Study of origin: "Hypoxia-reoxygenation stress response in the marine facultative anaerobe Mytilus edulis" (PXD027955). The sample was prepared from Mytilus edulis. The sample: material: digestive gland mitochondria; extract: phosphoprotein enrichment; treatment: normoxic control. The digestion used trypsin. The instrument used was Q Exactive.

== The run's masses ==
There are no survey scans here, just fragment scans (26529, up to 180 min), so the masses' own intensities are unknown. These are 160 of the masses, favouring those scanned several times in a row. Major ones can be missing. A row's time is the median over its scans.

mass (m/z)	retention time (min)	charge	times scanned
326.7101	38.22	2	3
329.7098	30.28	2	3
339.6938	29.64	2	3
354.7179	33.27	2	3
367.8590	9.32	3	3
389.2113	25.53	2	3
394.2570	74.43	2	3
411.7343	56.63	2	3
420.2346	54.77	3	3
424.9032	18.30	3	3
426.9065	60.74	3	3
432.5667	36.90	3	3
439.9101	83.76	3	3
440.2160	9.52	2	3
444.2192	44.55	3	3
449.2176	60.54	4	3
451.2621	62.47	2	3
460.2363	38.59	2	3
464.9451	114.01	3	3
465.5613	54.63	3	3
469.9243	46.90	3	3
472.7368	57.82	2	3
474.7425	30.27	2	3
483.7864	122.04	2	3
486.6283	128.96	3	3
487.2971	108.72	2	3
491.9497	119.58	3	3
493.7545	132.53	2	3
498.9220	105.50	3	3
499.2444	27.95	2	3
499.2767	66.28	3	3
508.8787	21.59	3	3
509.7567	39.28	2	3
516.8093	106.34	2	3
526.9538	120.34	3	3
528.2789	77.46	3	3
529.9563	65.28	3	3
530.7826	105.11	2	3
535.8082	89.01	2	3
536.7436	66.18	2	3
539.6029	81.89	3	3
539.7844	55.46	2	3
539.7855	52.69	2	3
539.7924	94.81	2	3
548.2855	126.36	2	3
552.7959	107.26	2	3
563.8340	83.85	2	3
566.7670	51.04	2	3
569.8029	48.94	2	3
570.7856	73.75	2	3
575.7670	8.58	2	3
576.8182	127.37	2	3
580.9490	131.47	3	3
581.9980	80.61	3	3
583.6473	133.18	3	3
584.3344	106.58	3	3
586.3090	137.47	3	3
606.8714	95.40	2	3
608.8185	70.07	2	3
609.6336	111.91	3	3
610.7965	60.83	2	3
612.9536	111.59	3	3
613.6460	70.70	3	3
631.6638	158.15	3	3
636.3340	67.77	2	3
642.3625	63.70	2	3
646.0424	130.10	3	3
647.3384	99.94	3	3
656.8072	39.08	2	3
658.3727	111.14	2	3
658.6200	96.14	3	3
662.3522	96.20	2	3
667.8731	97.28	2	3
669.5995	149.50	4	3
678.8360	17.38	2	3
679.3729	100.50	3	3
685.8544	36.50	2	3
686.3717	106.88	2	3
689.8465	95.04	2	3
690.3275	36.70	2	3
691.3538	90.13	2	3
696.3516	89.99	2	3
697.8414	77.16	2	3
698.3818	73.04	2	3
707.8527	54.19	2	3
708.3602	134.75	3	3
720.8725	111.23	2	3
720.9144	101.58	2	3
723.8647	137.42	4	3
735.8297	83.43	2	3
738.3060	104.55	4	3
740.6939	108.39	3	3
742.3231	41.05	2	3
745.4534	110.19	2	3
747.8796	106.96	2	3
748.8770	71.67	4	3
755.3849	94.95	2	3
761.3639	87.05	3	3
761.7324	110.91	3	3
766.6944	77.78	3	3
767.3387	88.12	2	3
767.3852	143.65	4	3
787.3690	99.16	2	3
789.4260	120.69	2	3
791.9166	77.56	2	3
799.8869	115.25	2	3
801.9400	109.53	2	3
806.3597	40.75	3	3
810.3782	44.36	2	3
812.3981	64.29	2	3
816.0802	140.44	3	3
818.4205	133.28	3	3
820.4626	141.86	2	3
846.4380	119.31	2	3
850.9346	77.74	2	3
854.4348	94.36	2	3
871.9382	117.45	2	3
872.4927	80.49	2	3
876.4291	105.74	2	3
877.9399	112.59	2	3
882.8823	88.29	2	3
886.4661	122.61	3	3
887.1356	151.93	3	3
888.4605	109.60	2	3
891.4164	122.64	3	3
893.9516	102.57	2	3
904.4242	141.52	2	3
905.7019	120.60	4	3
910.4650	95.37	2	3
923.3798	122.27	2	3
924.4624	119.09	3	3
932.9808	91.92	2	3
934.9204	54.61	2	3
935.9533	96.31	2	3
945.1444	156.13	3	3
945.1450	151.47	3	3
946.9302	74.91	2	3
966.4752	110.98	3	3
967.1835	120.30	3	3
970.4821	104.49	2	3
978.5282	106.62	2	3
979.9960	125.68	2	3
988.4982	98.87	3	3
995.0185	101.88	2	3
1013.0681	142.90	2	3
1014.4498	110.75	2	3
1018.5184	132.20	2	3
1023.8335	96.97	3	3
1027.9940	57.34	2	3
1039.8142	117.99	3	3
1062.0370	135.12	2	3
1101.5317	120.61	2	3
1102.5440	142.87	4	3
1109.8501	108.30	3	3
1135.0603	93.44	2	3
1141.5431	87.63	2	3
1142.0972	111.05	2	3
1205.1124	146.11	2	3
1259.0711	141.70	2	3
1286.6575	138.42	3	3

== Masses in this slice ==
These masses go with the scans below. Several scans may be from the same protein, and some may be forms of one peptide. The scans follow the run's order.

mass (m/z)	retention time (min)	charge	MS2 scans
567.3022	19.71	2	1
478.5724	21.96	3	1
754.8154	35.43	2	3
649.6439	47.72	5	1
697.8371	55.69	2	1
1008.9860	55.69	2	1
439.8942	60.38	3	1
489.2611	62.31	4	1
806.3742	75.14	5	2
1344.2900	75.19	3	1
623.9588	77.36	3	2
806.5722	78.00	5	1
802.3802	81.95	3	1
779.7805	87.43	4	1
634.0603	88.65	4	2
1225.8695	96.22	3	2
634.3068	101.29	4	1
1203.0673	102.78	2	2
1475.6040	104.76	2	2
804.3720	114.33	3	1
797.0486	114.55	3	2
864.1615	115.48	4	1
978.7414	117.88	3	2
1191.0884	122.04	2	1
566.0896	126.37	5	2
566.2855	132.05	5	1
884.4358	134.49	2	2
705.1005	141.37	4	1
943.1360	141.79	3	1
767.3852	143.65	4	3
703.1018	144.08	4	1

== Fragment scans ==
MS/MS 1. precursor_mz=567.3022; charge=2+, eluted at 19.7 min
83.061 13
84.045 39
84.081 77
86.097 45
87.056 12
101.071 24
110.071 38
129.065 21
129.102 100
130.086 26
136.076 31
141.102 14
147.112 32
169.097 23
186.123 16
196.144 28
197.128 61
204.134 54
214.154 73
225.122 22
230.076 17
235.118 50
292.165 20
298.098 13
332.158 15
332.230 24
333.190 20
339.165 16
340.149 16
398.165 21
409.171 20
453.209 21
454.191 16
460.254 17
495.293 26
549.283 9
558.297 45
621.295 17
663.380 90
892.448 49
Assigned peaks: 147.112 [y1]; 204.134 [y2]; 332.230 [y3]; 495.293 [y4]; 663.380 [y6]; 892.448 [y8]; 129.102 [y1-H2O]; 130.086 [y1-NH3]; 186.123 [y2-H2O]; 225.122 [b2-NH3]; 339.165 [b3-H2O]; 340.149 [b3-NH3]; 453.209 [b4-H2O]; 454.191 [b4-NH3]; 621.295 [b6-H2O]; 101.071 [a1]; 214.154 [a2]; 558.297 [precursor-H2O++]; 141.102 [internal PA-CO]; 169.097 [internal PA]; 230.076 [internal DN]; 292.165 [internal YK]; 332.158 [internal PAY]; 398.165 [internal DNPA]; 460.254 [internal PAYK]; 84.045 [Imm-Q-NH3]; 84.081 [Imm-K-NH3]; 86.097 [Imm-L/I]; 87.056 [Imm-N]; 136.076 [Imm-Y]
Sequence: QIDNPAYKGK
Confidence in the match: 0.99
Alternative assignments: -
Source protein: Calreticulin (MEDL_18512, A0A8S3R7D4)

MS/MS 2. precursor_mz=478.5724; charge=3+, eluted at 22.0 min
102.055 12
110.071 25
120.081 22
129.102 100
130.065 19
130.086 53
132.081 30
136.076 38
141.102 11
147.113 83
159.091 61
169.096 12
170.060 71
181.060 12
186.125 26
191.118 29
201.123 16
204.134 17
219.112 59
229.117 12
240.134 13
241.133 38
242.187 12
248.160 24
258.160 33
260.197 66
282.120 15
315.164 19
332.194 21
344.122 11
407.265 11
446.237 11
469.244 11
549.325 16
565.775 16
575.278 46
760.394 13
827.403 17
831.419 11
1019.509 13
Assigned peaks: 147.113 [y1]; 204.134 [y2]; 332.194 [y3]; 575.278 [y6]; 760.394 [y7]; 1019.509 [y10]; 129.102 [y1-H2O]; 130.086 [y1-NH3]; 186.125 [y2-H2O]; 315.164 [y3-NH3]; 565.775 [y11-H2O++]; 258.160 [a2]; 102.055 [Imm-E]; 159.091 [Imm-W]
Sequence: WVESTAK[Carbamidomethyl]GADQGK
Confidence in the match: 0.75
Alternative assignments: -
Source protein: Calreticulin (MEDL_18512, A0A8S3R7D4), if the peptide is right

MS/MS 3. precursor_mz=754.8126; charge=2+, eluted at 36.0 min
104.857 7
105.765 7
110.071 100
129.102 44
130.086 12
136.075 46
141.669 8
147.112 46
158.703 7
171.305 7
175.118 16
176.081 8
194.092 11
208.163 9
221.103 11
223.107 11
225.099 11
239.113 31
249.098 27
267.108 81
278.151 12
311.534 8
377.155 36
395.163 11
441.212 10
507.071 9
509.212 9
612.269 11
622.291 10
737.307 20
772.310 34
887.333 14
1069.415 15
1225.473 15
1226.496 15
Assigned peaks: 147.112 [y1]; 278.151 [y2]; 441.212 [y3]; 612.269 [y6]; 772.310 [y7]; 887.333 [y8]; 267.108 [b2]; 395.163 [b3]; 509.212 [b4]; 622.291 [b5]; 737.307 [b6]; 129.102 [y1-H2O]; 130.086 [y1-NH3]; 1225.473 [y11-NH3]; 249.098 [b2-H2O]; 377.155 [b3-H2O]; 239.113 [a2]; 110.071 [Imm-H]; 136.075 [Imm-Y]
Sequence: HEQNIDC[Carbamidomethyl]GGGYMK
Confidence in the match: 0.99
Alternative assignments: -
Source protein: Calreticulin (MEDL_18512, A0A8S3R7D4)

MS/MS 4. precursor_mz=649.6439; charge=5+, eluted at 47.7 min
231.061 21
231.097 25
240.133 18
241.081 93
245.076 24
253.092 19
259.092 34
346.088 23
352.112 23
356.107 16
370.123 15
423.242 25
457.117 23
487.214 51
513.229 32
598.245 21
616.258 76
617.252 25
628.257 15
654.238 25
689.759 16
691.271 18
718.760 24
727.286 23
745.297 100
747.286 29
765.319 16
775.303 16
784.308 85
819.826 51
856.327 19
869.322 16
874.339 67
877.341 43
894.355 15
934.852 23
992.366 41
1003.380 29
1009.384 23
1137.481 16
Assigned peaks: 513.229 [y4]; 628.257 [y5]; 765.319 [y6]; 894.355 [y7]; 1009.384 [y8]; 1137.481 [y9]; 691.271 [y11++]; 784.308 [y13++]; 819.826 [y14++]; 877.341 [y15++]; 934.852 [y16++]; 992.366 [y17++]; 487.214 [b5]; 616.258 [b6]; 745.297 [b7]; 874.339 [b8]; 1003.380 [b9]; 747.286 [y12-NH3++]; 775.303 [y13-H2O++]; 240.133 [b2-H2O]; 598.245 [b6-H2O]; 727.286 [b7-H2O]; 856.327 [b8-H2O]; 231.061 [internal DD]; 231.097 [internal EE-CO]; 241.081 [internal EE-H2O]; 245.076 [internal DE]; 253.092 [internal HD]; 259.092 [internal EE]; 346.088 [internal DDD]
Sequence: KEGGDEEEEEEDDDAGEEDKDEHDHDEL
Confidence in the match: 0.99
Alternative assignments: -
Source protein: Calreticulin (MEDL_18512, A0A8S3R7D4)

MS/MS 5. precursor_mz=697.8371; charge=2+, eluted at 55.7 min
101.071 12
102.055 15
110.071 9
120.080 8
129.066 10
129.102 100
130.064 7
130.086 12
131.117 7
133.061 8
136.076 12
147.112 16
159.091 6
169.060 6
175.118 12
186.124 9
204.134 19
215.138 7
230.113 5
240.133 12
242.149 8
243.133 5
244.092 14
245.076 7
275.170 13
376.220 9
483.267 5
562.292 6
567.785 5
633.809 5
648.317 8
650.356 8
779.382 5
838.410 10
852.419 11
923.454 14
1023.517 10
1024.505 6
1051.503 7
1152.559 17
Assigned peaks: 147.112 [y1]; 204.134 [y2]; 275.170 [y3]; 376.220 [y4]; 562.292 [y5]; 838.410 [y7]; 1023.517 [y9]; 633.809 [y11++]; 129.066 [b2]; 244.092 [b3]; 129.102 [y1-H2O]; 130.086 [y1-NH3]; 186.124 [y2-H2O]; 567.785 [y10-NH3++]; 101.071 [a2]; 230.113 [internal TAG]; 102.055 [Imm-E]; 120.080 [Imm-F]; 159.091 [Imm-W]
Sequence: GADQGKFEWTAGK
Confidence in the match: 0.99
Alternative assignments: -
Source protein: Calreticulin (MEDL_18512, A0A8S3R7D4)

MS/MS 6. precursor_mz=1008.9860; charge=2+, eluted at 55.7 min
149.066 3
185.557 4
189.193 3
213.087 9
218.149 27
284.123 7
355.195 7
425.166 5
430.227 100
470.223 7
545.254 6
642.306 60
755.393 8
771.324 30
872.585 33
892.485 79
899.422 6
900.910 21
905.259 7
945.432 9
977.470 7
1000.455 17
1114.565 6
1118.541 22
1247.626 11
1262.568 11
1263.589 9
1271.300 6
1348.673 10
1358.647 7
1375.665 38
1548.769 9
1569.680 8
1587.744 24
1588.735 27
Assigned peaks: 218.149 [y2]; 430.227 [y4]; 545.254 [y5]; 642.306 [y6]; 755.393 [y7]; 1118.541 [y10]; 355.195 [b3]; 470.223 [b4]; 771.324 [b6]; 899.422 [b7]; 1262.568 [b10]; 1375.665 [b11]; 1587.744 [b13]; 213.087 [internal PD]; 284.123 [internal PDA]; 425.166 [internal PDPD]; 1588.735 [b13 13C]
Sequence: KPEDWDKPEHIPDPDAK
Confidence in the match: 0.99
Alternative assignments: -
Source protein: Calreticulin (MEDL_18512, A0A8S3R7D4)

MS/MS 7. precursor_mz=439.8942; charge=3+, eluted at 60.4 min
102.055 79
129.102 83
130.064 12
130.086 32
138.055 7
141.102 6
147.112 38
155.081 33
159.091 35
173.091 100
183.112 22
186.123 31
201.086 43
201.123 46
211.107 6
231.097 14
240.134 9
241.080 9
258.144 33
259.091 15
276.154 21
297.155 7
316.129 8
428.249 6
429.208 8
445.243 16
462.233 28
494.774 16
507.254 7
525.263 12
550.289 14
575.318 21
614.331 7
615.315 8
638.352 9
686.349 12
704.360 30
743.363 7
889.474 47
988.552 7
Assigned peaks: 147.112 [y1]; 276.154 [y2]; 462.233 [y3]; 575.318 [y4]; 704.360 [y5]; 889.474 [y7]; 445.243 [y7++]; 988.552 [y8]; 494.774 [y8++]; 201.086 [b2]; 129.102 [y1-H2O]; 130.086 [y1-NH3]; 258.144 [y2-H2O]; 686.349 [y5-H2O]; 550.289 [y9-H2O++]; 173.091 [a2]; 186.123 [internal GK]; 231.097 [internal EE-CO]; 241.080 [internal EE-H2O]; 259.091 [internal EE]; 316.129 [internal WE]; 428.249 [internal GKEL]; 429.208 [internal ELW]; 102.055 [Imm-E]; 159.091 [Imm-W]
Sequence: AEEVGKELWEK
Confidence in the match: 0.99
Alternative assignments: -
Source protein: Calreticulin (MEDL_18512, A0A8S3R7D4)

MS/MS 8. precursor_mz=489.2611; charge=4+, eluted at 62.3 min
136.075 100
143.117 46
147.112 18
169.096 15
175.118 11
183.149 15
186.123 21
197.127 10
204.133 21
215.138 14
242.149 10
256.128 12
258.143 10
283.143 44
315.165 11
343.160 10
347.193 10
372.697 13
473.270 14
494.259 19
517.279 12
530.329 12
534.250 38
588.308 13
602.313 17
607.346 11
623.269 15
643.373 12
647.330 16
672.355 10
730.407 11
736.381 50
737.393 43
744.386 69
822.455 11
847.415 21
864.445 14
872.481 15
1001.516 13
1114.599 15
Assigned peaks: 147.112 [y1]; 204.133 [y2]; 534.250 [y5]; 647.330 [y6]; 744.386 [y7]; 372.697 [y7++]; 872.481 [y8]; 1001.516 [y9]; 1114.599 [y10]; 737.393 [y13++]; 822.455 [y15++]; 186.123 [y2-H2O]; 315.165 [y3-H2O]; 283.143 [a2]; 258.143 [internal EK]; 473.270 [internal ISSK[Carbamidomethyl]]; 136.075 [Imm-Y]
Sequence: FYGISSK[Carbamidomethyl]LEKPISNEGK
Confidence in the match: 0.70
Alternative assignments: -
Source protein: Calreticulin (MEDL_18512, A0A8S3R7D4), if the peptide is right

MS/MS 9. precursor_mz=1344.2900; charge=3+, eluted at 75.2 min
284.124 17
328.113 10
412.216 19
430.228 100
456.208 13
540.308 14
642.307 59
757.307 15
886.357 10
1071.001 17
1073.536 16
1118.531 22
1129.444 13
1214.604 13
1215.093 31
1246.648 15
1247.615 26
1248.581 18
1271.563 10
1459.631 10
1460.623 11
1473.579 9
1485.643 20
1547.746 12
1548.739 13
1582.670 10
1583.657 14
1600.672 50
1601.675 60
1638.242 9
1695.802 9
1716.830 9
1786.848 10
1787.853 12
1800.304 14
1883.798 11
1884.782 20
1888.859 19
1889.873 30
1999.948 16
Assigned peaks: 430.228 [y4]; 642.307 [y6]; 1118.531 [y10]; 1246.648 [y11]; 1547.746 [y13]; 1888.859 [y16]; 1214.604 [y21++]; 1786.848 [y30++]; 456.208 [b4]; 757.307 [b6]; 886.357 [b7]; 1129.444 [b9]; 1485.643 [b12]; 1600.672 [b13]; 1883.798 [b16]; 412.216 [y4-H2O]; 1999.948 [y17-NH3]; 1582.670 [b13-H2O]; 1583.657 [b13-NH3]; 284.124 [internal DPA]; 328.113 [internal PDD]; 1548.739 [y13 13C]; 1601.675 [b13 13C]; 1889.873 [y16 13C]
Sequence: KPDDWDENEKIDDPADKKPEDWDKPEHIPDPDAK isolated at M+3
Confidence in the match: 0.90
Alternative assignments: -
Source protein: Calreticulin (MEDL_18512, A0A8S3R7D4)

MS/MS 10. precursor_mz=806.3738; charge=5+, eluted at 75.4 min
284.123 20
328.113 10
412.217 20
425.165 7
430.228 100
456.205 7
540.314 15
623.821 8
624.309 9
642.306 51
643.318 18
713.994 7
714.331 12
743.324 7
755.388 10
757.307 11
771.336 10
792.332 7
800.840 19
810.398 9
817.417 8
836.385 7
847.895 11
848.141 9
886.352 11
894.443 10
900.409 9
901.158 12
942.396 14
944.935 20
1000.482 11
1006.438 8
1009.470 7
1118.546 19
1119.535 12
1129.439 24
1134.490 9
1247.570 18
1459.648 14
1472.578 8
Against scan 6, the neutral mass is about 2010.88 Da heavier. The peaks in common include scan 6's y4, y6, y7 and y10.
Assigned peaks: 430.228 [y4]; 642.306 [y6]; 755.388 [y7]; 1118.546 [y10]; 623.821 [y11++]; 944.935 [y16++]; 456.205 [b4]; 757.307 [b6]; 886.352 [b7]; 1129.439 [b9]; 743.324 [b12++]; 800.840 [b13++]; 942.396 [b16++]; 1006.438 [b17++]; 713.994 [b18+++]; 412.217 [y4-H2O]; 792.332 [b13-NH3++]; 284.123 [internal DPA]; 328.113 [internal PDD]; 425.165 [internal PDPD]; 540.314 [internal PADKK]; 714.331 [b18+++ 13C]
Sequence: KPDDWDENEKIDDPADKKPEDWDKPEHIPDPDAK
Confidence in the match: 0.90
Alternative assignments: -
Source protein: Calreticulin (MEDL_18512, A0A8S3R7D4)

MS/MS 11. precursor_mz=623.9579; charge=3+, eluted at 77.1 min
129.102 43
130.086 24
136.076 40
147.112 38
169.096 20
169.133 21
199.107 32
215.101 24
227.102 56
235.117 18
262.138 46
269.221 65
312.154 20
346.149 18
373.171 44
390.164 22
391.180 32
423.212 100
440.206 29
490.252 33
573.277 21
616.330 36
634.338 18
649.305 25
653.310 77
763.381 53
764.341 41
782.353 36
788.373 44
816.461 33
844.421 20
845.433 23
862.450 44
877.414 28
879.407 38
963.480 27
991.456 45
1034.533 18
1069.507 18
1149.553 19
Assigned peaks: 147.112 [y1]; 262.138 [y2]; 391.180 [y3]; 490.252 [y4]; 653.310 [y5]; 782.353 [y6]; 879.407 [y7]; 440.206 [y7++]; 423.212 [b3]; 649.305 [b5]; 877.414 [b7]; 991.456 [b8]; 129.102 [y1-H2O]; 130.086 [y1-NH3]; 373.171 [y3-H2O]; 764.341 [y6-H2O]; 199.107 [internal PE-CO]; 227.102 [internal PE]; 235.117 [internal HP]; 390.164 [internal PEY]; 136.076 [Imm-Y]
Sequence: WVHPEIDNPEYVEDK
Confidence in the match: 0.99
Alternative assignments: -
Source protein: Calreticulin (MEDL_18512, A0A8S3R7D4)

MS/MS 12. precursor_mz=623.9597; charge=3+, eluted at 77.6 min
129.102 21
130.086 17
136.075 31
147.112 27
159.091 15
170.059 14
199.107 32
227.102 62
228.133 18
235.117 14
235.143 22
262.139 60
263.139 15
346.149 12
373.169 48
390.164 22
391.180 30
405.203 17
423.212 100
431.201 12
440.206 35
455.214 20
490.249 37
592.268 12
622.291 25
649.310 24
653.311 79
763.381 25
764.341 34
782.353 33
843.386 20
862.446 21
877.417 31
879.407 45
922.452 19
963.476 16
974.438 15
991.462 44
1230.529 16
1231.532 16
Same precursor as scan 11. Recurring here: that scan's y1, y2, y3, y4, y5, y6, y7 and y7++.
Assigned peaks: 147.112 [y1]; 262.139 [y2]; 391.180 [y3]; 490.249 [y4]; 653.311 [y5]; 782.353 [y6]; 879.407 [y7]; 440.206 [y7++]; 423.212 [b3]; 649.310 [b5]; 877.417 [b7]; 991.462 [b8]; 129.102 [y1-H2O]; 130.086 [y1-NH3]; 373.169 [y3-H2O]; 764.341 [y6-H2O]; 431.201 [y7-H2O++]; 405.203 [b3-H2O]; 974.438 [b8-NH3]; 199.107 [internal PE-CO]; 227.102 [internal PE]; 235.117 [internal HP]; 235.143 [internal YV-CO]; 263.139 [internal YV]; 390.164 [internal PEY]; 455.214 [internal PEID]; 136.075 [Imm-Y]; 159.091 [Imm-W]
Sequence: WVHPEIDNPEYVEDK
Confidence in the match: 0.99
Alternative assignments: -
Source protein: Calreticulin (MEDL_18512, A0A8S3R7D4)

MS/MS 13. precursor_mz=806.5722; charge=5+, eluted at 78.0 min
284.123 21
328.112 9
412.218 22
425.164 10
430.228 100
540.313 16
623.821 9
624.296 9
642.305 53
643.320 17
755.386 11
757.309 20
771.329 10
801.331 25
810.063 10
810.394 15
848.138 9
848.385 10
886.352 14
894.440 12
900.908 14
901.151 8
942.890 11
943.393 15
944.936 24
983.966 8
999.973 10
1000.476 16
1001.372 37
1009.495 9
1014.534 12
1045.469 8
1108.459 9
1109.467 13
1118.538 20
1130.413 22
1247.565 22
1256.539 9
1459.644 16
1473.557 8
Compared with scan 10, this peptide measures about 0.99 Da heavier. Shared peaks include scan 10's b6, b7, y4, y6, y7, y10, y11++ and y16++. Shifted by that mass, divided by the ion's charge: that scan's b9 to 1130.413, b13++ to 801.331, b16++ to 942.890.
Assigned peaks: 430.228 [y4]; 642.305 [y6]; 755.386 [y7]; 1118.538 [y10]; 623.821 [y11++]; 944.936 [y16++]; 810.063 [y21+++]; 757.309 [b6]; 886.352 [b7]; 1001.372 [b8]; 1130.413 [b9]; 801.331 [b13++]; 942.890 [b16++]; 412.218 [y4-H2O]; 624.296 [y6-H2O]; 999.973 [y17-H2O++]; 1000.476 [y17-NH3++]; 284.123 [internal DPA]; 328.112 [internal PDD]; 425.164 [internal PDPD]; 540.313 [internal PADKK]; 771.329 [internal PEDWDK]; 810.394 [y21+++ 13C]; 943.393 [b16++ 13C]
Sequence: KPDDWDEN[Deamidated]EKIDDPADKKPEDWDKPEHIPDPDAK
Confidence in the match: 0.90
Alternative assignments: -
Source protein: Calreticulin (MEDL_18512, A0A8S3R7D4)

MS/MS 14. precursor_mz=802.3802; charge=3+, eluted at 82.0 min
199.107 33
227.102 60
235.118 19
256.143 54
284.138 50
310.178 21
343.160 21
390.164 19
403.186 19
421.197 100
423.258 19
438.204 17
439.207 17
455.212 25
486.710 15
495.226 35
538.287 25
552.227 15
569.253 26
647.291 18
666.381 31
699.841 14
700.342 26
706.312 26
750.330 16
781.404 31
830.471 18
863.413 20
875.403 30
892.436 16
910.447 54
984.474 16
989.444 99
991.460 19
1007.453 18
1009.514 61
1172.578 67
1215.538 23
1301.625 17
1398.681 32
Assigned peaks: 310.178 [y2]; 423.258 [y3]; 538.287 [y4]; 666.381 [y5]; 781.404 [y6]; 910.447 [y7]; 1009.514 [y8]; 1172.578 [y9]; 1301.625 [y10]; 1398.681 [y11]; 699.841 [y11++]; 439.207 [b3]; 1007.453 [b8]; 892.436 [y7-H2O]; 284.138 [b2-H2O]; 421.197 [b3-H2O]; 647.291 [b5-H2O]; 875.403 [b7-H2O]; 438.204 [b7-H2O++]; 989.444 [b8-H2O]; 495.226 [b8-H2O++]; 1215.538 [b10-H2O]; 199.107 [internal PE-CO]; 227.102 [internal PE]; 235.118 [internal HP]; 343.160 [internal IDN]; 390.164 [internal PEY]; 455.212 [internal PEID]; 569.253 [internal PEIDN]
Sequence: W[Oxidation]VHPEIDNPEYVEDKDLYK
Confidence in the match: 0.65
Alternative assignments: WVH[Oxidation]PEIDNPEYVEDKDLYK, 0.10
Same sequence; the site is what is uncertain.
Source protein: Calreticulin (MEDL_18512, A0A8S3R7D4), if the peptide is right

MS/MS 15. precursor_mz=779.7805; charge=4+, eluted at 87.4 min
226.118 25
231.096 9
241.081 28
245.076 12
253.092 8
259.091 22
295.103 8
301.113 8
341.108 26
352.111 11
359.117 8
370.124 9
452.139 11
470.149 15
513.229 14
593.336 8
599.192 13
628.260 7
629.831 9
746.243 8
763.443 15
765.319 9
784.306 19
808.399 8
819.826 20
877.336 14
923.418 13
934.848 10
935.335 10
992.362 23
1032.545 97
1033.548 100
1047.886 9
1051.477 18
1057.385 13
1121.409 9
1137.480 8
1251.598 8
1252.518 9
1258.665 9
Against scan 4, this peptide measures about 128.09 Da lighter. The peaks in common include scan 4's y5, y6, y9, y13++, y14++, y15++, y16++ and y17++. Shifted by that mass: that scan's b5 to 359.117 (b4 here), b8 to 746.243 (b7 here).
Assigned peaks: 513.229 [y4]; 628.260 [y5]; 765.319 [y6]; 1137.480 [y9]; 1252.518 [y10]; 784.306 [y13++]; 819.826 [y14++]; 877.336 [y15++]; 934.848 [y16++]; 992.362 [y17++]; 1121.409 [y19++]; 359.117 [b4]; 746.243 [b7]; 1047.886 [y18-H2O++]; 341.108 [b4-H2O]; 470.149 [b5-H2O]; 599.192 [b6-H2O]
Sequence: EGGDEEEEEEDDDAGEEDKDEHDHDEL
Confidence in the match: 0.99
Alternative assignments: -
Source protein: Calreticulin (MEDL_18512, A0A8S3R7D4)

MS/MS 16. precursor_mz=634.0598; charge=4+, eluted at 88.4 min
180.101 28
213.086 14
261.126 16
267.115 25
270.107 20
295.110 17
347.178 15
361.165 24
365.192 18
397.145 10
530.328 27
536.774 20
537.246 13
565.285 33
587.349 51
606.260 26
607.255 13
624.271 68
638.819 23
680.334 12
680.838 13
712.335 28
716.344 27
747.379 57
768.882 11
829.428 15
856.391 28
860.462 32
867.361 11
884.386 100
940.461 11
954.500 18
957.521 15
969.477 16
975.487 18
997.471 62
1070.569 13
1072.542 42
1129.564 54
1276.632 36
Assigned peaks: 530.328 [y5]; 587.349 [y6]; 747.379 [y7]; 860.462 [y8]; 975.487 [y9]; 1072.542 [y10]; 536.774 [y10++]; 1129.564 [y11]; 565.285 [y11++]; 1276.632 [y12]; 638.819 [y12++]; 712.335 [y13++]; 768.882 [y14++]; 365.192 [b3]; 624.271 [b6]; 361.165 [b7++]; 884.386 [b8]; 997.471 [b9]; 680.334 [y13-CH4SO++]; 347.178 [b3-H2O]; 606.260 [b6-H2O]; 867.361 [b8-NH3]; 856.391 [a8]; 969.477 [a9]; 213.086 [internal PD]; 261.126 [internal IM[Oxidation]]; 267.115 [internal M[Oxidation]F-CO]; 270.107 [internal GPD]; 295.110 [internal M[Oxidation]F]; 397.145 [internal HGDS]; 680.838 [y13-CH4SO++ 13C]
Sequence: NLHGDSPYLIM[Oxidation]FGPDIC[Carbamidomethyl]GPGTKK
Confidence in the match: 0.99
Alternative assignments: -
Source protein: Calreticulin (MEDL_18512, A0A8S3R7D4)

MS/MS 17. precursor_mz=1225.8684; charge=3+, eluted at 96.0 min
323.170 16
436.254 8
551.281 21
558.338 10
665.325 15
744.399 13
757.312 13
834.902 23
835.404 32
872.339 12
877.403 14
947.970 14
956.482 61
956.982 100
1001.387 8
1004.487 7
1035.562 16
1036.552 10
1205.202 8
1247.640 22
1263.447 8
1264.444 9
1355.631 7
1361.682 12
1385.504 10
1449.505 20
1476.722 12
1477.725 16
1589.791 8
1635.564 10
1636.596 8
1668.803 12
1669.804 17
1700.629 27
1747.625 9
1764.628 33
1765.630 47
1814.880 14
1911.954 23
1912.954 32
Assigned peaks: 558.338 [y4]; 744.399 [y6]; 1035.562 [y8]; 1247.640 [y10]; 1361.682 [y11]; 1589.791 [y13]; 1911.954 [y16]; 956.482 [y16++]; 757.312 [b6]; 872.339 [b7]; 1001.387 [b8]; 1263.447 [b10]; 1449.505 [b12]; 1764.628 [b14]; 947.970 [y16-NH3++]; 323.170 [b3-H2O]; 1385.504 [b12-CH4SO]; 1700.629 [b14-CH4SO]; 436.254 [internal PPQI]; 551.281 [internal PPQID]; 665.325 [internal PPQIDN]; 956.982 [y16++ 13C]; 1264.444 [b10 13C]; 1765.630 [b14 13C]; 1912.954 [y16 13C]
Sequence: KPDDWDDEM[Oxidation]DGEWEPPQIDNPDYKGEWKPK
Confidence in the match: 0.99
Alternative assignments: -
Source protein: Calreticulin (MEDL_18512, A0A8S3R7D4)

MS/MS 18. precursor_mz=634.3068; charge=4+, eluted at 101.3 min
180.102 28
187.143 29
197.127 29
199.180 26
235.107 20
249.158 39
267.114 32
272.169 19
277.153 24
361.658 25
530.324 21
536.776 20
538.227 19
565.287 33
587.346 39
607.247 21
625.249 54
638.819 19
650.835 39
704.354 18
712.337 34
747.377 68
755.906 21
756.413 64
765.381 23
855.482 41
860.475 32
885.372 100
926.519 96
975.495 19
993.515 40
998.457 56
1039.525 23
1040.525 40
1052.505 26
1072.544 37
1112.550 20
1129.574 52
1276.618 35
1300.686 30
Relative to scan 16, the neutral mass is about 0.99 Da heavier. Shared peaks include that scan's y9, y10, y10++, y11, y11++, y12, y12++ and y13++. Shifted by that mass, divided by the ion's charge: that scan's b6 to 625.249, b7++ to 361.658, b8 to 885.372, b9 to 998.457.
Assigned peaks: 530.324 [y5]; 587.346 [y6]; 747.377 [y7]; 860.475 [y8]; 975.495 [y9]; 1072.544 [y10]; 536.776 [y10++]; 1129.574 [y11]; 565.287 [y11++]; 1276.618 [y12]; 638.819 [y12++]; 712.337 [y13++]; 538.227 [b5]; 625.249 [b6]; 361.658 [b7++]; 885.372 [b8]; 998.457 [b9]; 1112.550 [y11-NH3]; 607.247 [b6-H2O]; 249.158 [internal YL-CO]; 277.153 [internal YL]
Sequence: N[Deamidated]LHGDSPYLIM[Oxidation]FGPDIC[Carbamidomethyl]GPGTKK
Confidence in the match: 0.80
Alternative assignments: -
Source protein: Calreticulin (MEDL_18512, A0A8S3R7D4), if the peptide is right

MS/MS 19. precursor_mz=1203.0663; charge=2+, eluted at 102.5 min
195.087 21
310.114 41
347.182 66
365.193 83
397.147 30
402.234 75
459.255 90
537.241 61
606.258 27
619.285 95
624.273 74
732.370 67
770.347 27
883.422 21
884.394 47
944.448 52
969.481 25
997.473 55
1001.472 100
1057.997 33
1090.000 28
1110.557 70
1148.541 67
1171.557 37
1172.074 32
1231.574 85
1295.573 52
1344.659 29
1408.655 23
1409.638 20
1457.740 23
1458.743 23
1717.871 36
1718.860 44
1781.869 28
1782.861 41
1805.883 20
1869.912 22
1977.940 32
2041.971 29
Compared with scan 16, this peptide measures about 128.09 Da lighter. Shared peaks include that scan's b3, b6, b8 and b9. Moved by the same mass: that scan's y5 to 402.234 (y4 here), y6 to 459.255 (y5 here), y7 to 619.285 (y6 here), y8 to 732.370 (y7 here), y10 to 944.448 (y9 here).
Assigned peaks: 402.234 [y4]; 459.255 [y5]; 619.285 [y6]; 732.370 [y7]; 944.448 [y9]; 1001.472 [y10]; 1148.541 [y11]; 1295.573 [y12]; 1408.655 [y13]; 1781.869 [y16]; 365.193 [b3]; 537.241 [b5]; 624.273 [b6]; 884.394 [b8]; 997.473 [b9]; 1110.557 [b10]; 1231.574 [y12-CH4SO]; 1344.659 [y13-CH4SO]; 1457.740 [y14-CH4SO]; 347.182 [b3-H2O]; 606.258 [b6-H2O]; 969.481 [a9]; 195.087 [internal HG]; 310.114 [internal HGD]; 397.147 [internal HGDS]; 1458.743 [y14-CH4SO 13C]; 1782.861 [y16 13C]
Sequence: NLHGDSPYLIM[Oxidation]FGPDIC[Carbamidomethyl]GPGTK
Confidence in the match: 0.99
Alternative assignments: -
Source protein: Calreticulin (MEDL_18512, A0A8S3R7D4)

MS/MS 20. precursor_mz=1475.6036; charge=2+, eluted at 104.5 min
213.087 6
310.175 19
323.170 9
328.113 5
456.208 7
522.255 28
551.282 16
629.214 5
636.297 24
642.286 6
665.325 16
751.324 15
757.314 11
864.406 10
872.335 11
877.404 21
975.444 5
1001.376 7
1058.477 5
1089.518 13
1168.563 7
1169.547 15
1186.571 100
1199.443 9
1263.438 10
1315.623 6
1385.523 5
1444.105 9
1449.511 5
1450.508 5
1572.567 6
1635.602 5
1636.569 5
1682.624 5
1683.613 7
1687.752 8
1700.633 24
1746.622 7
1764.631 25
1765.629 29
Compared with scan 17, this peptide measures about 725.39 Da lighter. The peaks in common include that scan's b6, b7, b8, b10, b12 and b14. Shifted by that mass: scan 17's y8 to 310.175 (y2 here), y10 to 522.255 (y4 here), y11 to 636.297 (y5 here), y13 to 864.406 (y7 here), y16 to 1186.571 (y10 here).
Assigned peaks: 310.175 [y2]; 522.255 [y4]; 636.297 [y5]; 751.324 [y6]; 864.406 [y7]; 1089.518 [y9]; 1186.571 [y10]; 1315.623 [y11]; 1687.752 [y14]; 456.208 [b4]; 642.286 [b5]; 757.314 [b6]; 872.335 [b7]; 1001.376 [b8]; 1263.438 [b10]; 1449.511 [b12]; 1635.602 [b13]; 1764.631 [b14]; 975.444 [y8-NH3]; 1168.563 [y10-H2O]; 1169.547 [y10-NH3]; 323.170 [b3-H2O]; 1199.443 [b10-CH4SO]; 1700.633 [b14-CH4SO]; 1746.622 [b14-H2O]; 213.087 [internal PD]; 328.113 [internal PDD]; 551.282 [internal PPQID]; 629.214 [internal PDDWD]; 665.325 [internal PPQIDN]; 1450.508 [b12 13C]; 1765.629 [b14 13C]
Sequence: KPDDWDDEM[Oxidation]DGEWEPPQIDNPDYK
Confidence in the match: 0.99
Alternative assignments: -
Source protein: Calreticulin (MEDL_18512, A0A8S3R7D4)

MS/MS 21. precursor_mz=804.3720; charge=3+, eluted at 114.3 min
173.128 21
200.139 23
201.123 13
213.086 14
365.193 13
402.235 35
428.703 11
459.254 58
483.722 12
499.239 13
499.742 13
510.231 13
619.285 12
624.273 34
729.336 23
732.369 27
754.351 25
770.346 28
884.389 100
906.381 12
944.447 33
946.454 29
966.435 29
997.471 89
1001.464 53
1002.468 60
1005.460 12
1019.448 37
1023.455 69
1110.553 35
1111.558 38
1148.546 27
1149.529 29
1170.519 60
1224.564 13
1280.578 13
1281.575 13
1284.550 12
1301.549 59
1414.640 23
Compared with scan 19, the neutral mass is about 5.98 Da heavier. The peaks in common include scan 19's b6, b8, b9, b10, y4, y5, y6 and y7. Moved by the same mass: scan 19's y12 to 1301.549, y13 to 1414.640.
Assigned peaks: 402.235 [y4]; 459.254 [y5]; 619.285 [y6]; 732.369 [y7]; 966.435 [y9]; 483.722 [y9++]; 1023.455 [y10]; 1170.519 [y11]; 1301.549 [y12]; 1414.640 [y13]; 365.193 [b3]; 624.273 [b6]; 884.389 [b8]; 997.471 [b9]; 499.239 [b9++]; 1110.553 [b10]; 1224.564 [b11-NH3]; 200.139 [a2]; 499.742 [b9++ 13C]; 1111.558 [b10 13C]
Sequence: NLHGDSPYLIMFGPDIC[Carbamidomethyl]GPGTK plus a sodium ion in place of a proton (+21.982 Da), site not determined
Confidence in the match: 0.90
Alternative assignments: -
Source protein: Calreticulin (MEDL_18512, A0A8S3R7D4)

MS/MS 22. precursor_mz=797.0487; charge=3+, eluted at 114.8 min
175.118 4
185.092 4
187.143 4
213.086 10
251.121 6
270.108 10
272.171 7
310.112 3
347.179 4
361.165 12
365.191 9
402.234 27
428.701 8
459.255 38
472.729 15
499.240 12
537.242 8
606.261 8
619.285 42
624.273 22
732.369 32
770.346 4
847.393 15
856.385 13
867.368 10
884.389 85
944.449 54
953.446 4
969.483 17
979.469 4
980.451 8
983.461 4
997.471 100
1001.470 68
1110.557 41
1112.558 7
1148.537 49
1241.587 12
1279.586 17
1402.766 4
Compared with scan 19, this peptide measures about 15.99 Da lighter. Shared peaks include scan 19's b10, y4, y5, y6, y7, y9, y10 and y11. Shifted by that mass: that scan's y12 to 1279.586.
Assigned peaks: 402.234 [y4]; 459.255 [y5]; 619.285 [y6]; 732.369 [y7]; 847.393 [y8]; 944.449 [y9]; 472.729 [y9++]; 1001.470 [y10]; 1148.537 [y11]; 1279.586 [y12]; 365.191 [b3]; 537.242 [b5]; 624.273 [b6]; 361.165 [b7++]; 884.389 [b8]; 997.471 [b9]; 499.240 [b9++]; 1110.557 [b10]; 1241.587 [b11]; 983.461 [y10-H2O]; 347.179 [b3-H2O]; 606.261 [b6-H2O]; 867.368 [b8-NH3]; 979.469 [b9-H2O]; 980.451 [b9-NH3]; 969.483 [a9]; 185.092 [internal SP]; 213.086 [internal PD]; 270.108 [internal GPD]; 310.112 [internal HGD]
Sequence: NLHGDSPYLIMFGPDIC[Carbamidomethyl]GPGTK
Confidence in the match: 0.99
Alternative assignments: -
Source protein: Calreticulin (MEDL_18512, A0A8S3R7D4)

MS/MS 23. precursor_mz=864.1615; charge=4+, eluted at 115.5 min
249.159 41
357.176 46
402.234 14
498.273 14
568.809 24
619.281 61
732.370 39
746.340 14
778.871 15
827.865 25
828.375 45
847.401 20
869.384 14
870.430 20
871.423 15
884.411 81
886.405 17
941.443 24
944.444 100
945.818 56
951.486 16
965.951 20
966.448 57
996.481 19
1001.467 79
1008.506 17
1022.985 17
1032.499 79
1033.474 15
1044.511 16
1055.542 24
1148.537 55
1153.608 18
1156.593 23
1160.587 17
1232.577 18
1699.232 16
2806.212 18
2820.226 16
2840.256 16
Assigned peaks: 402.234 [y4]; 619.281 [y6]; 732.370 [y7]; 847.401 [y8]; 944.444 [y9]; 1001.467 [y10]; 1148.537 [y11]; 884.411 [b16++]; 965.951 [b17++]; 249.159 [a2]; 966.448 [b17++ 13C]
Sequence: LYPSDVDQKN[Deamidated]LHGDSPYLIM[Oxidation]FGPDIC[Carbamidomethyl]GPGTK isolated at M+2
Confidence in the match: 0.70
Alternative assignments: LYPSDVDQ[Deamidated]KNLHGDSPYLIM[Oxidation]FGPDIC[Carbamidomethyl]GPGTK isolated at M+2, 0.20
Source protein: Calreticulin (MEDL_18512, A0A8S3R7D4)

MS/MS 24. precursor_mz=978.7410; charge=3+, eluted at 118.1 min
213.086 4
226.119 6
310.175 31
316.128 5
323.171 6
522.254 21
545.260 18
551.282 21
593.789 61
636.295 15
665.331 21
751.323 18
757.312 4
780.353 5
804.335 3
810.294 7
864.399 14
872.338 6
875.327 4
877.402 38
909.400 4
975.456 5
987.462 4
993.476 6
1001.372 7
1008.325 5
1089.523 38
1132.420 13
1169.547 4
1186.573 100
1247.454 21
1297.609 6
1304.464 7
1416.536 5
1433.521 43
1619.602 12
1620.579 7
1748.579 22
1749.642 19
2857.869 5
Compared with scan 20, the neutral mass is about 15.99 Da lighter. Shared peaks include that scan's b8, y2, y4, y5, y6, y7, y9 and y10. Moved by the same mass: that scan's b10 to 1247.454, b12 to 1433.521, b13 to 1619.602.
Assigned peaks: 310.175 [y2]; 522.254 [y4]; 636.295 [y5]; 751.323 [y6]; 864.399 [y7]; 1089.523 [y9]; 545.260 [y9++]; 1186.573 [y10]; 593.789 [y10++]; 757.312 [b6]; 872.338 [b7]; 1001.372 [b8]; 1132.420 [b9]; 1247.454 [b10]; 1304.464 [b11]; 1433.521 [b12]; 1619.602 [b13]; 810.294 [b13++]; 1169.547 [y10-NH3]; 1297.609 [y11-H2O]; 323.171 [b3-H2O]; 213.086 [internal PD]; 226.119 [internal PQ]; 316.128 [internal EW]; 551.282 [internal PPQID]
Sequence: KPDDWDDEMDGEWEPPQIDNPDYK
Confidence in the match: 0.99
Alternative assignments: -
Source protein: Calreticulin (MEDL_18512, A0A8S3R7D4)

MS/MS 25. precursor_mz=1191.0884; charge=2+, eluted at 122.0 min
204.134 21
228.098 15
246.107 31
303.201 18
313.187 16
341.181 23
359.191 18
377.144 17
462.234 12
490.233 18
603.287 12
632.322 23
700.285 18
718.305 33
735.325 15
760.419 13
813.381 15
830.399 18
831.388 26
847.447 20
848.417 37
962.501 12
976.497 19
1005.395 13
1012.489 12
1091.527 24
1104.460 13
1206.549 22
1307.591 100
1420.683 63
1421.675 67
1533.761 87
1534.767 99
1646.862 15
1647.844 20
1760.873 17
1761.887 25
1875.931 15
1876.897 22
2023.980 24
Assigned peaks: 204.134 [y2]; 303.201 [y3]; 632.322 [y6]; 760.419 [y7]; 847.447 [y8]; 976.497 [y9]; 1091.527 [y10]; 1206.549 [y11]; 1307.591 [y12]; 1420.683 [y13]; 1533.761 [y14]; 1646.862 [y15]; 1760.873 [y16]; 1875.931 [y17]; 246.107 [b3]; 359.191 [b4]; 735.325 [b7]; 848.417 [b8]; 228.098 [b3-H2O]; 341.181 [b4-H2O]; 603.287 [b6-H2O]; 718.305 [b7-NH3]; 830.399 [b8-H2O]; 831.388 [b8-NH3]; 377.144 [internal FDN]; 1421.675 [y13 13C]; 1534.767 [y14 13C]; 1761.887 [y16 13C]
Sequence: SGTIFDNILITDDESKAEEVGK
Confidence in the match: 0.99
Alternative assignments: -
Source protein: Calreticulin (MEDL_18512, A0A8S3R7D4)

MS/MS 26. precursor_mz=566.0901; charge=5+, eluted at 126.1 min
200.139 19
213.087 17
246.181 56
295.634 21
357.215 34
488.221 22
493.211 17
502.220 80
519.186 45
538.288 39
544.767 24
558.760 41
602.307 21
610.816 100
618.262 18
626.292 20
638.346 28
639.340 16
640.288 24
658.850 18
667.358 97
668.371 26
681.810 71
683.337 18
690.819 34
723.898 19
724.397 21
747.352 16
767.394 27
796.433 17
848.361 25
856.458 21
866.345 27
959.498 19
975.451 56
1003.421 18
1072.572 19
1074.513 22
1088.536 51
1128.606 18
Assigned peaks: 246.181 [y2]; 538.288 [y4]; 639.340 [y5]; 610.816 [y10++]; 667.358 [y11++]; 723.898 [y12++]; 519.186 [b4]; 618.262 [b5]; 1003.421 [b8]; 502.220 [b8++]; 558.760 [b9++]; 640.288 [b10++]; 690.819 [b11++]; 747.352 [b12++]; 357.215 [y3-H2O]; 602.307 [y10-NH3++]; 658.850 [y11-NH3++]; 848.361 [b7-H2O]; 493.211 [b8-H2O++]; 681.810 [b11-H2O++]; 213.087 [internal PD]; 724.397 [y12++ 13C]
Sequence: C[Carbamidomethyl]KDDVFTHLYTLIVRPDNTYEVK
Confidence in the match: 0.99
Alternative assignments: -
Source protein: Calreticulin (MEDL_18512, A0A8S3R7D4)

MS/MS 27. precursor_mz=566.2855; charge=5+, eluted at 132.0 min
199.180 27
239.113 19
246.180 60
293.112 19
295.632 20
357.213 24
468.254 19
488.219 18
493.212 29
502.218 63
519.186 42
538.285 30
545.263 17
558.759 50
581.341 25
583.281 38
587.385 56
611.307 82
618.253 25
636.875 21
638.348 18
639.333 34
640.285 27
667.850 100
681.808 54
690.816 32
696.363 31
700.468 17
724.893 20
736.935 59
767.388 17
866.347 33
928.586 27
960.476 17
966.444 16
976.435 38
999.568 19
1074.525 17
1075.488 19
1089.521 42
Relative to scan 26, the neutral mass is about 0.98 Da heavier. The peaks in common include that scan's b5, b8++, b9++, b10++, b11++, y2, y4 and y5. Shifted by that mass, divided by the ion's charge: scan 26's y10++ to 611.307, y11++ to 667.850.
Assigned peaks: 246.180 [y2]; 538.285 [y4]; 639.333 [y5]; 966.444 [y8]; 611.307 [y10++]; 667.850 [y11++]; 519.186 [b4]; 618.253 [b5]; 502.218 [b8++]; 558.759 [b9++]; 640.285 [b10++]; 690.816 [b11++]; 357.213 [y3-H2O]; 493.212 [b8-H2O++]; 681.808 [b11-H2O++]; 239.113 [internal TH]; 293.112 [internal YE]; 468.254 [internal VRPD]
Sequence: C[Carbamidomethyl]KDDVFTHLYTLIVRPDN[Deamidated]TYEVK
Confidence in the match: 0.95
Alternative assignments: -
Source protein: Calreticulin (MEDL_18512, A0A8S3R7D4)

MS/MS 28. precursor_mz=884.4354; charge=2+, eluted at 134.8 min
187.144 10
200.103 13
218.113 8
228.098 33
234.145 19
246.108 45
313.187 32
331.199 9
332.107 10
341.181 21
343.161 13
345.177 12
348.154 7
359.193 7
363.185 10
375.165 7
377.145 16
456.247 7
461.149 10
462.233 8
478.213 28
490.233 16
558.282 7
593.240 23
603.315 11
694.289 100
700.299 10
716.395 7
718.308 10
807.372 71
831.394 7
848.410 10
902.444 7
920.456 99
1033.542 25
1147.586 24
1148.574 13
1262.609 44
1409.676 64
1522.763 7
Relative to scan 25, the neutral mass is about 613.31 Da lighter. Recurring here: scan 25's b3, b4 and b8. Shifted by that mass: scan 25's y8 to 234.145 (y2 here), y9 to 363.185 (y3 here), y10 to 478.213 (y4 here), y11 to 593.240 (y5 here), y12 to 694.289 (y6 here).
Assigned peaks: 234.145 [y2]; 363.185 [y3]; 478.213 [y4]; 593.240 [y5]; 694.289 [y6]; 807.372 [y7]; 920.456 [y8]; 1033.542 [y9]; 1147.586 [y10]; 1262.609 [y11]; 1409.676 [y12]; 1522.763 [y13]; 246.108 [b3]; 359.193 [b4]; 848.410 [b8]; 345.177 [y3-H2O]; 902.444 [y8-H2O]; 228.098 [b3-H2O]; 341.181 [b4-H2O]; 718.308 [b7-NH3]; 831.394 [b8-NH3]; 218.113 [a3]; 331.199 [a4]; 332.107 [internal TDD]; 343.161 [internal DNI]; 377.145 [internal FDN]; 456.247 [internal DNIL]; 461.149 [internal TDDE]; 490.233 [internal IFDN]
Sequence: SGTIFDNILITDDESK
Confidence in the match: 0.99
Alternative assignments: -
Source protein: Calreticulin (MEDL_18512, A0A8S3R7D4)

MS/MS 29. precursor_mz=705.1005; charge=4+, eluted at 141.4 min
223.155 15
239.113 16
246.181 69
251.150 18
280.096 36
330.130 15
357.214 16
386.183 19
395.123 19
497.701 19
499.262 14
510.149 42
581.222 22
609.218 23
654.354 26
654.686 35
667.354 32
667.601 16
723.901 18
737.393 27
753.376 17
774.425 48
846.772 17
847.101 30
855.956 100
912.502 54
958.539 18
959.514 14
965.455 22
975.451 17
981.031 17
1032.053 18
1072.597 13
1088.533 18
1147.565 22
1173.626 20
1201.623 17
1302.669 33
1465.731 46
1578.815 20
Against scan 26, the neutral mass is about 9.04 Da lighter. The peaks in common include that scan's y2, y11++ and y12++. Shifted by that mass, divided by the ion's charge: scan 26's b4 to 510.149, b5 to 609.218, b8++ to 497.701.
Assigned peaks: 246.181 [y2]; 753.376 [y6]; 965.455 [y8]; 667.354 [y11++]; 723.901 [y12++]; 774.425 [y13++]; 855.956 [y14++]; 912.502 [y15++]; 981.031 [y16++]; 654.354 [y16+++]; 846.772 [y21+++]; 280.096 [b2]; 395.123 [b3]; 510.149 [b4]; 609.218 [b5]; 497.701 [b8++]; 357.214 [y3-H2O]; 581.222 [a5]; 223.155 [internal HL-CO]; 239.113 [internal TH]; 251.150 [internal HL]; 330.130 [internal DDV]; 386.183 [internal FTH]; 654.686 [y16+++ 13C]; 847.101 [y21+++ 13C]
Sequence: C[Trioxidation]KDDVFTHLYTLIVRPDNTYEVK
Confidence in the match: 0.85
Alternative assignments: -
Source protein: Calreticulin (MEDL_18512, A0A8S3R7D4)

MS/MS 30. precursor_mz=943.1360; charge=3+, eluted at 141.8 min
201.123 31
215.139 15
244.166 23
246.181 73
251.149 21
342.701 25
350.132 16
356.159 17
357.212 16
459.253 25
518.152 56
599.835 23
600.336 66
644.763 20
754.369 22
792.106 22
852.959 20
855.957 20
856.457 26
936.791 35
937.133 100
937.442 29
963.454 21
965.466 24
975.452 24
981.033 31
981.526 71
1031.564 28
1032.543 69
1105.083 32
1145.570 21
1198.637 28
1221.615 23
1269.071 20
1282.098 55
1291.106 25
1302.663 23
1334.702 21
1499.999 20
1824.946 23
Assigned peaks: 246.181 [y2]; 754.369 [y6]; 1221.615 [y10]; 1334.702 [y11]; 856.457 [y14++]; 981.526 [y16++]; 1145.570 [b19++]; 357.212 [y3-H2O]; 937.133 [precursor-H2O+++]
Sequence: C[Carbamidomethyl]KDDVFTHLYTLIVRPDN[Deamidated]TYEVK
Confidence in the match: 0.40
Alternative assignments: -
Source protein: Calreticulin (MEDL_18512, A0A8S3R7D4), if the peptide is right

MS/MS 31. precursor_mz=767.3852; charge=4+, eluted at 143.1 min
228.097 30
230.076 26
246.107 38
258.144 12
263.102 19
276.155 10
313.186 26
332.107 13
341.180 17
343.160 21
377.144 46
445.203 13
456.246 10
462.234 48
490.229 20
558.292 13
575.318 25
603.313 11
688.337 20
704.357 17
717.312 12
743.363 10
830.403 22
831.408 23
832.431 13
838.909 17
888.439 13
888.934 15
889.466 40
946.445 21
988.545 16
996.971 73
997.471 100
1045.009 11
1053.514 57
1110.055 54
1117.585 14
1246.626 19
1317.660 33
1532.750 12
Relative to scan 25, the neutral mass is about 685.35 Da heavier. Shared peaks include scan 25's b3. Shifted by that mass: scan 25's y3 to 988.545 (y8 here), y6 to 1317.660 (y11 here).
Assigned peaks: 276.155 [y2]; 462.234 [y3]; 575.318 [y4]; 704.357 [y5]; 988.545 [y8]; 1117.585 [y9]; 1246.626 [y10]; 1317.660 [y11]; 888.934 [y15++]; 946.445 [y16++]; 996.971 [y17++]; 1053.514 [y18++]; 1110.055 [y19++]; 246.107 [b3]; 258.144 [y2-H2O]; 445.203 [y3-NH3]; 558.292 [y4-NH3]; 228.097 [b3-H2O]; 341.180 [b4-H2O]; 717.312 [b7-H2O]; 830.403 [b8-H2O]; 230.076 [internal DN]; 263.102 [internal FD]; 332.107 [internal TDD]; 343.160 [internal DNI]; 377.144 [internal FDN]; 456.246 [internal DNIL]; 490.229 [internal IFDN]; 831.408 [b8-H2O 13C]; 997.471 [y17++ 13C]
Sequence: SGTIFDNILITDDESKAEEVGKELWEK
Confidence in the match: 0.99
Alternative assignments: -
Source protein: Calreticulin (MEDL_18512, A0A8S3R7D4)

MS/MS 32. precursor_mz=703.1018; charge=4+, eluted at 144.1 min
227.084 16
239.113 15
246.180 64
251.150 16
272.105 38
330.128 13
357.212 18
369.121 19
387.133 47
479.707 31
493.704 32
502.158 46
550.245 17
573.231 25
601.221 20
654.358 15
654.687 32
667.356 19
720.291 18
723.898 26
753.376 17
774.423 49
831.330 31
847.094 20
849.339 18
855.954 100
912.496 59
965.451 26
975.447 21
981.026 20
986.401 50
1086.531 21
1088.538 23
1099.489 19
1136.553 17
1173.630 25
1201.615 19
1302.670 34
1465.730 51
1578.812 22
Against scan 26, the neutral mass is about 17.04 Da lighter. Recurring here: that scan's y2, y11++ and y12++. Moved by the same mass, divided by the ion's charge: that scan's b4 to 502.158, b5 to 601.221, b8 to 986.401, b8++ to 493.704, b9++ to 550.245.
Assigned peaks: 246.180 [y2]; 753.376 [y6]; 965.451 [y8]; 667.356 [y11++]; 723.898 [y12++]; 774.423 [y13++]; 855.954 [y14++]; 912.496 [y15++]; 981.026 [y16++]; 654.358 [y16+++]; 272.105 [b2]; 387.133 [b3]; 502.158 [b4]; 601.221 [b5]; 849.339 [b7]; 986.401 [b8]; 493.704 [b8++]; 1099.489 [b9]; 550.245 [b9++]; 1136.553 [b19++]; 357.212 [y3-H2O]; 369.121 [b3-H2O]; 831.330 [b7-H2O]; 573.231 [a5]; 239.113 [internal TH]; 251.150 [internal HL]; 330.128 [internal DDV]; 654.687 [y16+++ 13C]
Sequence: C[Pyro-carbamidomethyl]KDDVFTHLYTLIVRPDNTYEVK
Confidence in the match: 0.75
Alternative assignments: -
Source protein: Calreticulin (MEDL_18512, A0A8S3R7D4), if the peptide is right

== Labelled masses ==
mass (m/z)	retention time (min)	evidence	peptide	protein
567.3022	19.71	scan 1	QIDNPAYKGK	Calreticulin (A0A8S3R7D4)
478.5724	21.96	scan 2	WVESTAK[Carbamidomethyl]GADQGK (uncertain)	Calreticulin (A0A8S3R7D4), if the peptide is right
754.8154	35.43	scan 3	HEQNIDC[Carbamidomethyl]GGGYMK	Calreticulin (A0A8S3R7D4)
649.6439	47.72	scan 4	KEGGDEEEEEEDDDAGEEDKDEHDHDEL	Calreticulin (A0A8S3R7D4)
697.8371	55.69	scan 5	GADQGKFEWTAGK	Calreticulin (A0A8S3R7D4)
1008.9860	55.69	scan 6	KPEDWDKPEHIPDPDAK	Calreticulin (A0A8S3R7D4)
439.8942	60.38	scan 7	AEEVGKELWEK	Calreticulin (A0A8S3R7D4)
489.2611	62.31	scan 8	FYGISSK[Carbamidomethyl]LEKPISNEGK (uncertain)	Calreticulin (A0A8S3R7D4), if the peptide is right
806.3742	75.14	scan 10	KPDDWDENEKIDDPADKKPEDWDKPEHIPDPDAK	Calreticulin (A0A8S3R7D4)
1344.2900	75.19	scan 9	KPDDWDENEKIDDPADKKPEDWDKPEHIPDPDAK isolated at M+3	Calreticulin (A0A8S3R7D4)
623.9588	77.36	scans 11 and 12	WVHPEIDNPEYVEDK	Calreticulin (A0A8S3R7D4)
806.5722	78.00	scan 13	KPDDWDEN[Deamidated]EKIDDPADKKPEDWDKPEHIPDPDAK	Calreticulin (A0A8S3R7D4)
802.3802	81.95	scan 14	W[Oxidation]VHPEIDNPEYVEDKDLYK (uncertain)	Calreticulin (A0A8S3R7D4), if the peptide is right
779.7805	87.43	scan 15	EGGDEEEEEEDDDAGEEDKDEHDHDEL	Calreticulin (A0A8S3R7D4)
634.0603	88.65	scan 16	NLHGDSPYLIM[Oxidation]FGPDIC[Carbamidomethyl]GPGTKK	Calreticulin (A0A8S3R7D4)
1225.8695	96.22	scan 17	KPDDWDDEM[Oxidation]DGEWEPPQIDNPDYKGEWKPK	Calreticulin (A0A8S3R7D4)
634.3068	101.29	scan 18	N[Deamidated]LHGDSPYLIM[Oxidation]FGPDIC[Carbamidomethyl]GPGTKK (uncertain)	Calreticulin (A0A8S3R7D4), if the peptide is right
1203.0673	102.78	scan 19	NLHGDSPYLIM[Oxidation]FGPDIC[Carbamidomethyl]GPGTK	Calreticulin (A0A8S3R7D4)
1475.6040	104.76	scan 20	KPDDWDDEM[Oxidation]DGEWEPPQIDNPDYK	Calreticulin (A0A8S3R7D4)
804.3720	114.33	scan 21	NLHGDSPYLIMFGPDIC[Carbamidomethyl]GPGTK and a sodium ion in place of a proton (+21.982 Da), position not fixed by the fragments	Calreticulin (A0A8S3R7D4)
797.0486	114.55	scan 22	NLHGDSPYLIMFGPDIC[Carbamidomethyl]GPGTK	Calreticulin (A0A8S3R7D4)
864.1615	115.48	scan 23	LYPSDVDQKN[Deamidated]LHGDSPYLIM[Oxidation]FGPDIC[Carbamidomethyl]GPGTK isolated at M+2 (uncertain)	Calreticulin (A0A8S3R7D4)
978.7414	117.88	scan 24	KPDDWDDEMDGEWEPPQIDNPDYK	Calreticulin (A0A8S3R7D4)
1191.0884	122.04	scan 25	SGTIFDNILITDDESKAEEVGK	Calreticulin (A0A8S3R7D4)
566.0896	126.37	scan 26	C[Carbamidomethyl]KDDVFTHLYTLIVRPDNTYEVK	Calreticulin (A0A8S3R7D4)
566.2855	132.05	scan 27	C[Carbamidomethyl]KDDVFTHLYTLIVRPDN[Deamidated]TYEVK	Calreticulin (A0A8S3R7D4)
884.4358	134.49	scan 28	SGTIFDNILITDDESK	Calreticulin (A0A8S3R7D4)
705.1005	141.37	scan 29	C[Trioxidation]KDDVFTHLYTLIVRPDNTYEVK	Calreticulin (A0A8S3R7D4)
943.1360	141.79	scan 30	C[Carbamidomethyl]KDDVFTHLYTLIVRPDN[Deamidated]TYEVK (only a guess)	Calreticulin (A0A8S3R7D4), if the peptide is right
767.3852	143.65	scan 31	SGTIFDNILITDDESKAEEVGKELWEK	Calreticulin (A0A8S3R7D4)
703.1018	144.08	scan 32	C[Pyro-carbamidomethyl]KDDVFTHLYTLIVRPDNTYEVK (uncertain)	Calreticulin (A0A8S3R7D4), if the peptide is right

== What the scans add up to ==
- Scans 1, 3, 4, 5, 6, 7, 9, 10, 11, 12, 13, 15, 16, 17, 19, 20, 21, 22, 23, 24, 25, 26, 27, 28, 29 and 31: 18 peptides of Calreticulin (MEDL_18512, A0A8S3R7D4). These scans cover residues 42-54, 99-143, 163-185, 215-303, 323-349 and 385-412 of its 412 residues. Scans 2, 8, 14, 18, 30 and 32 may belong here too.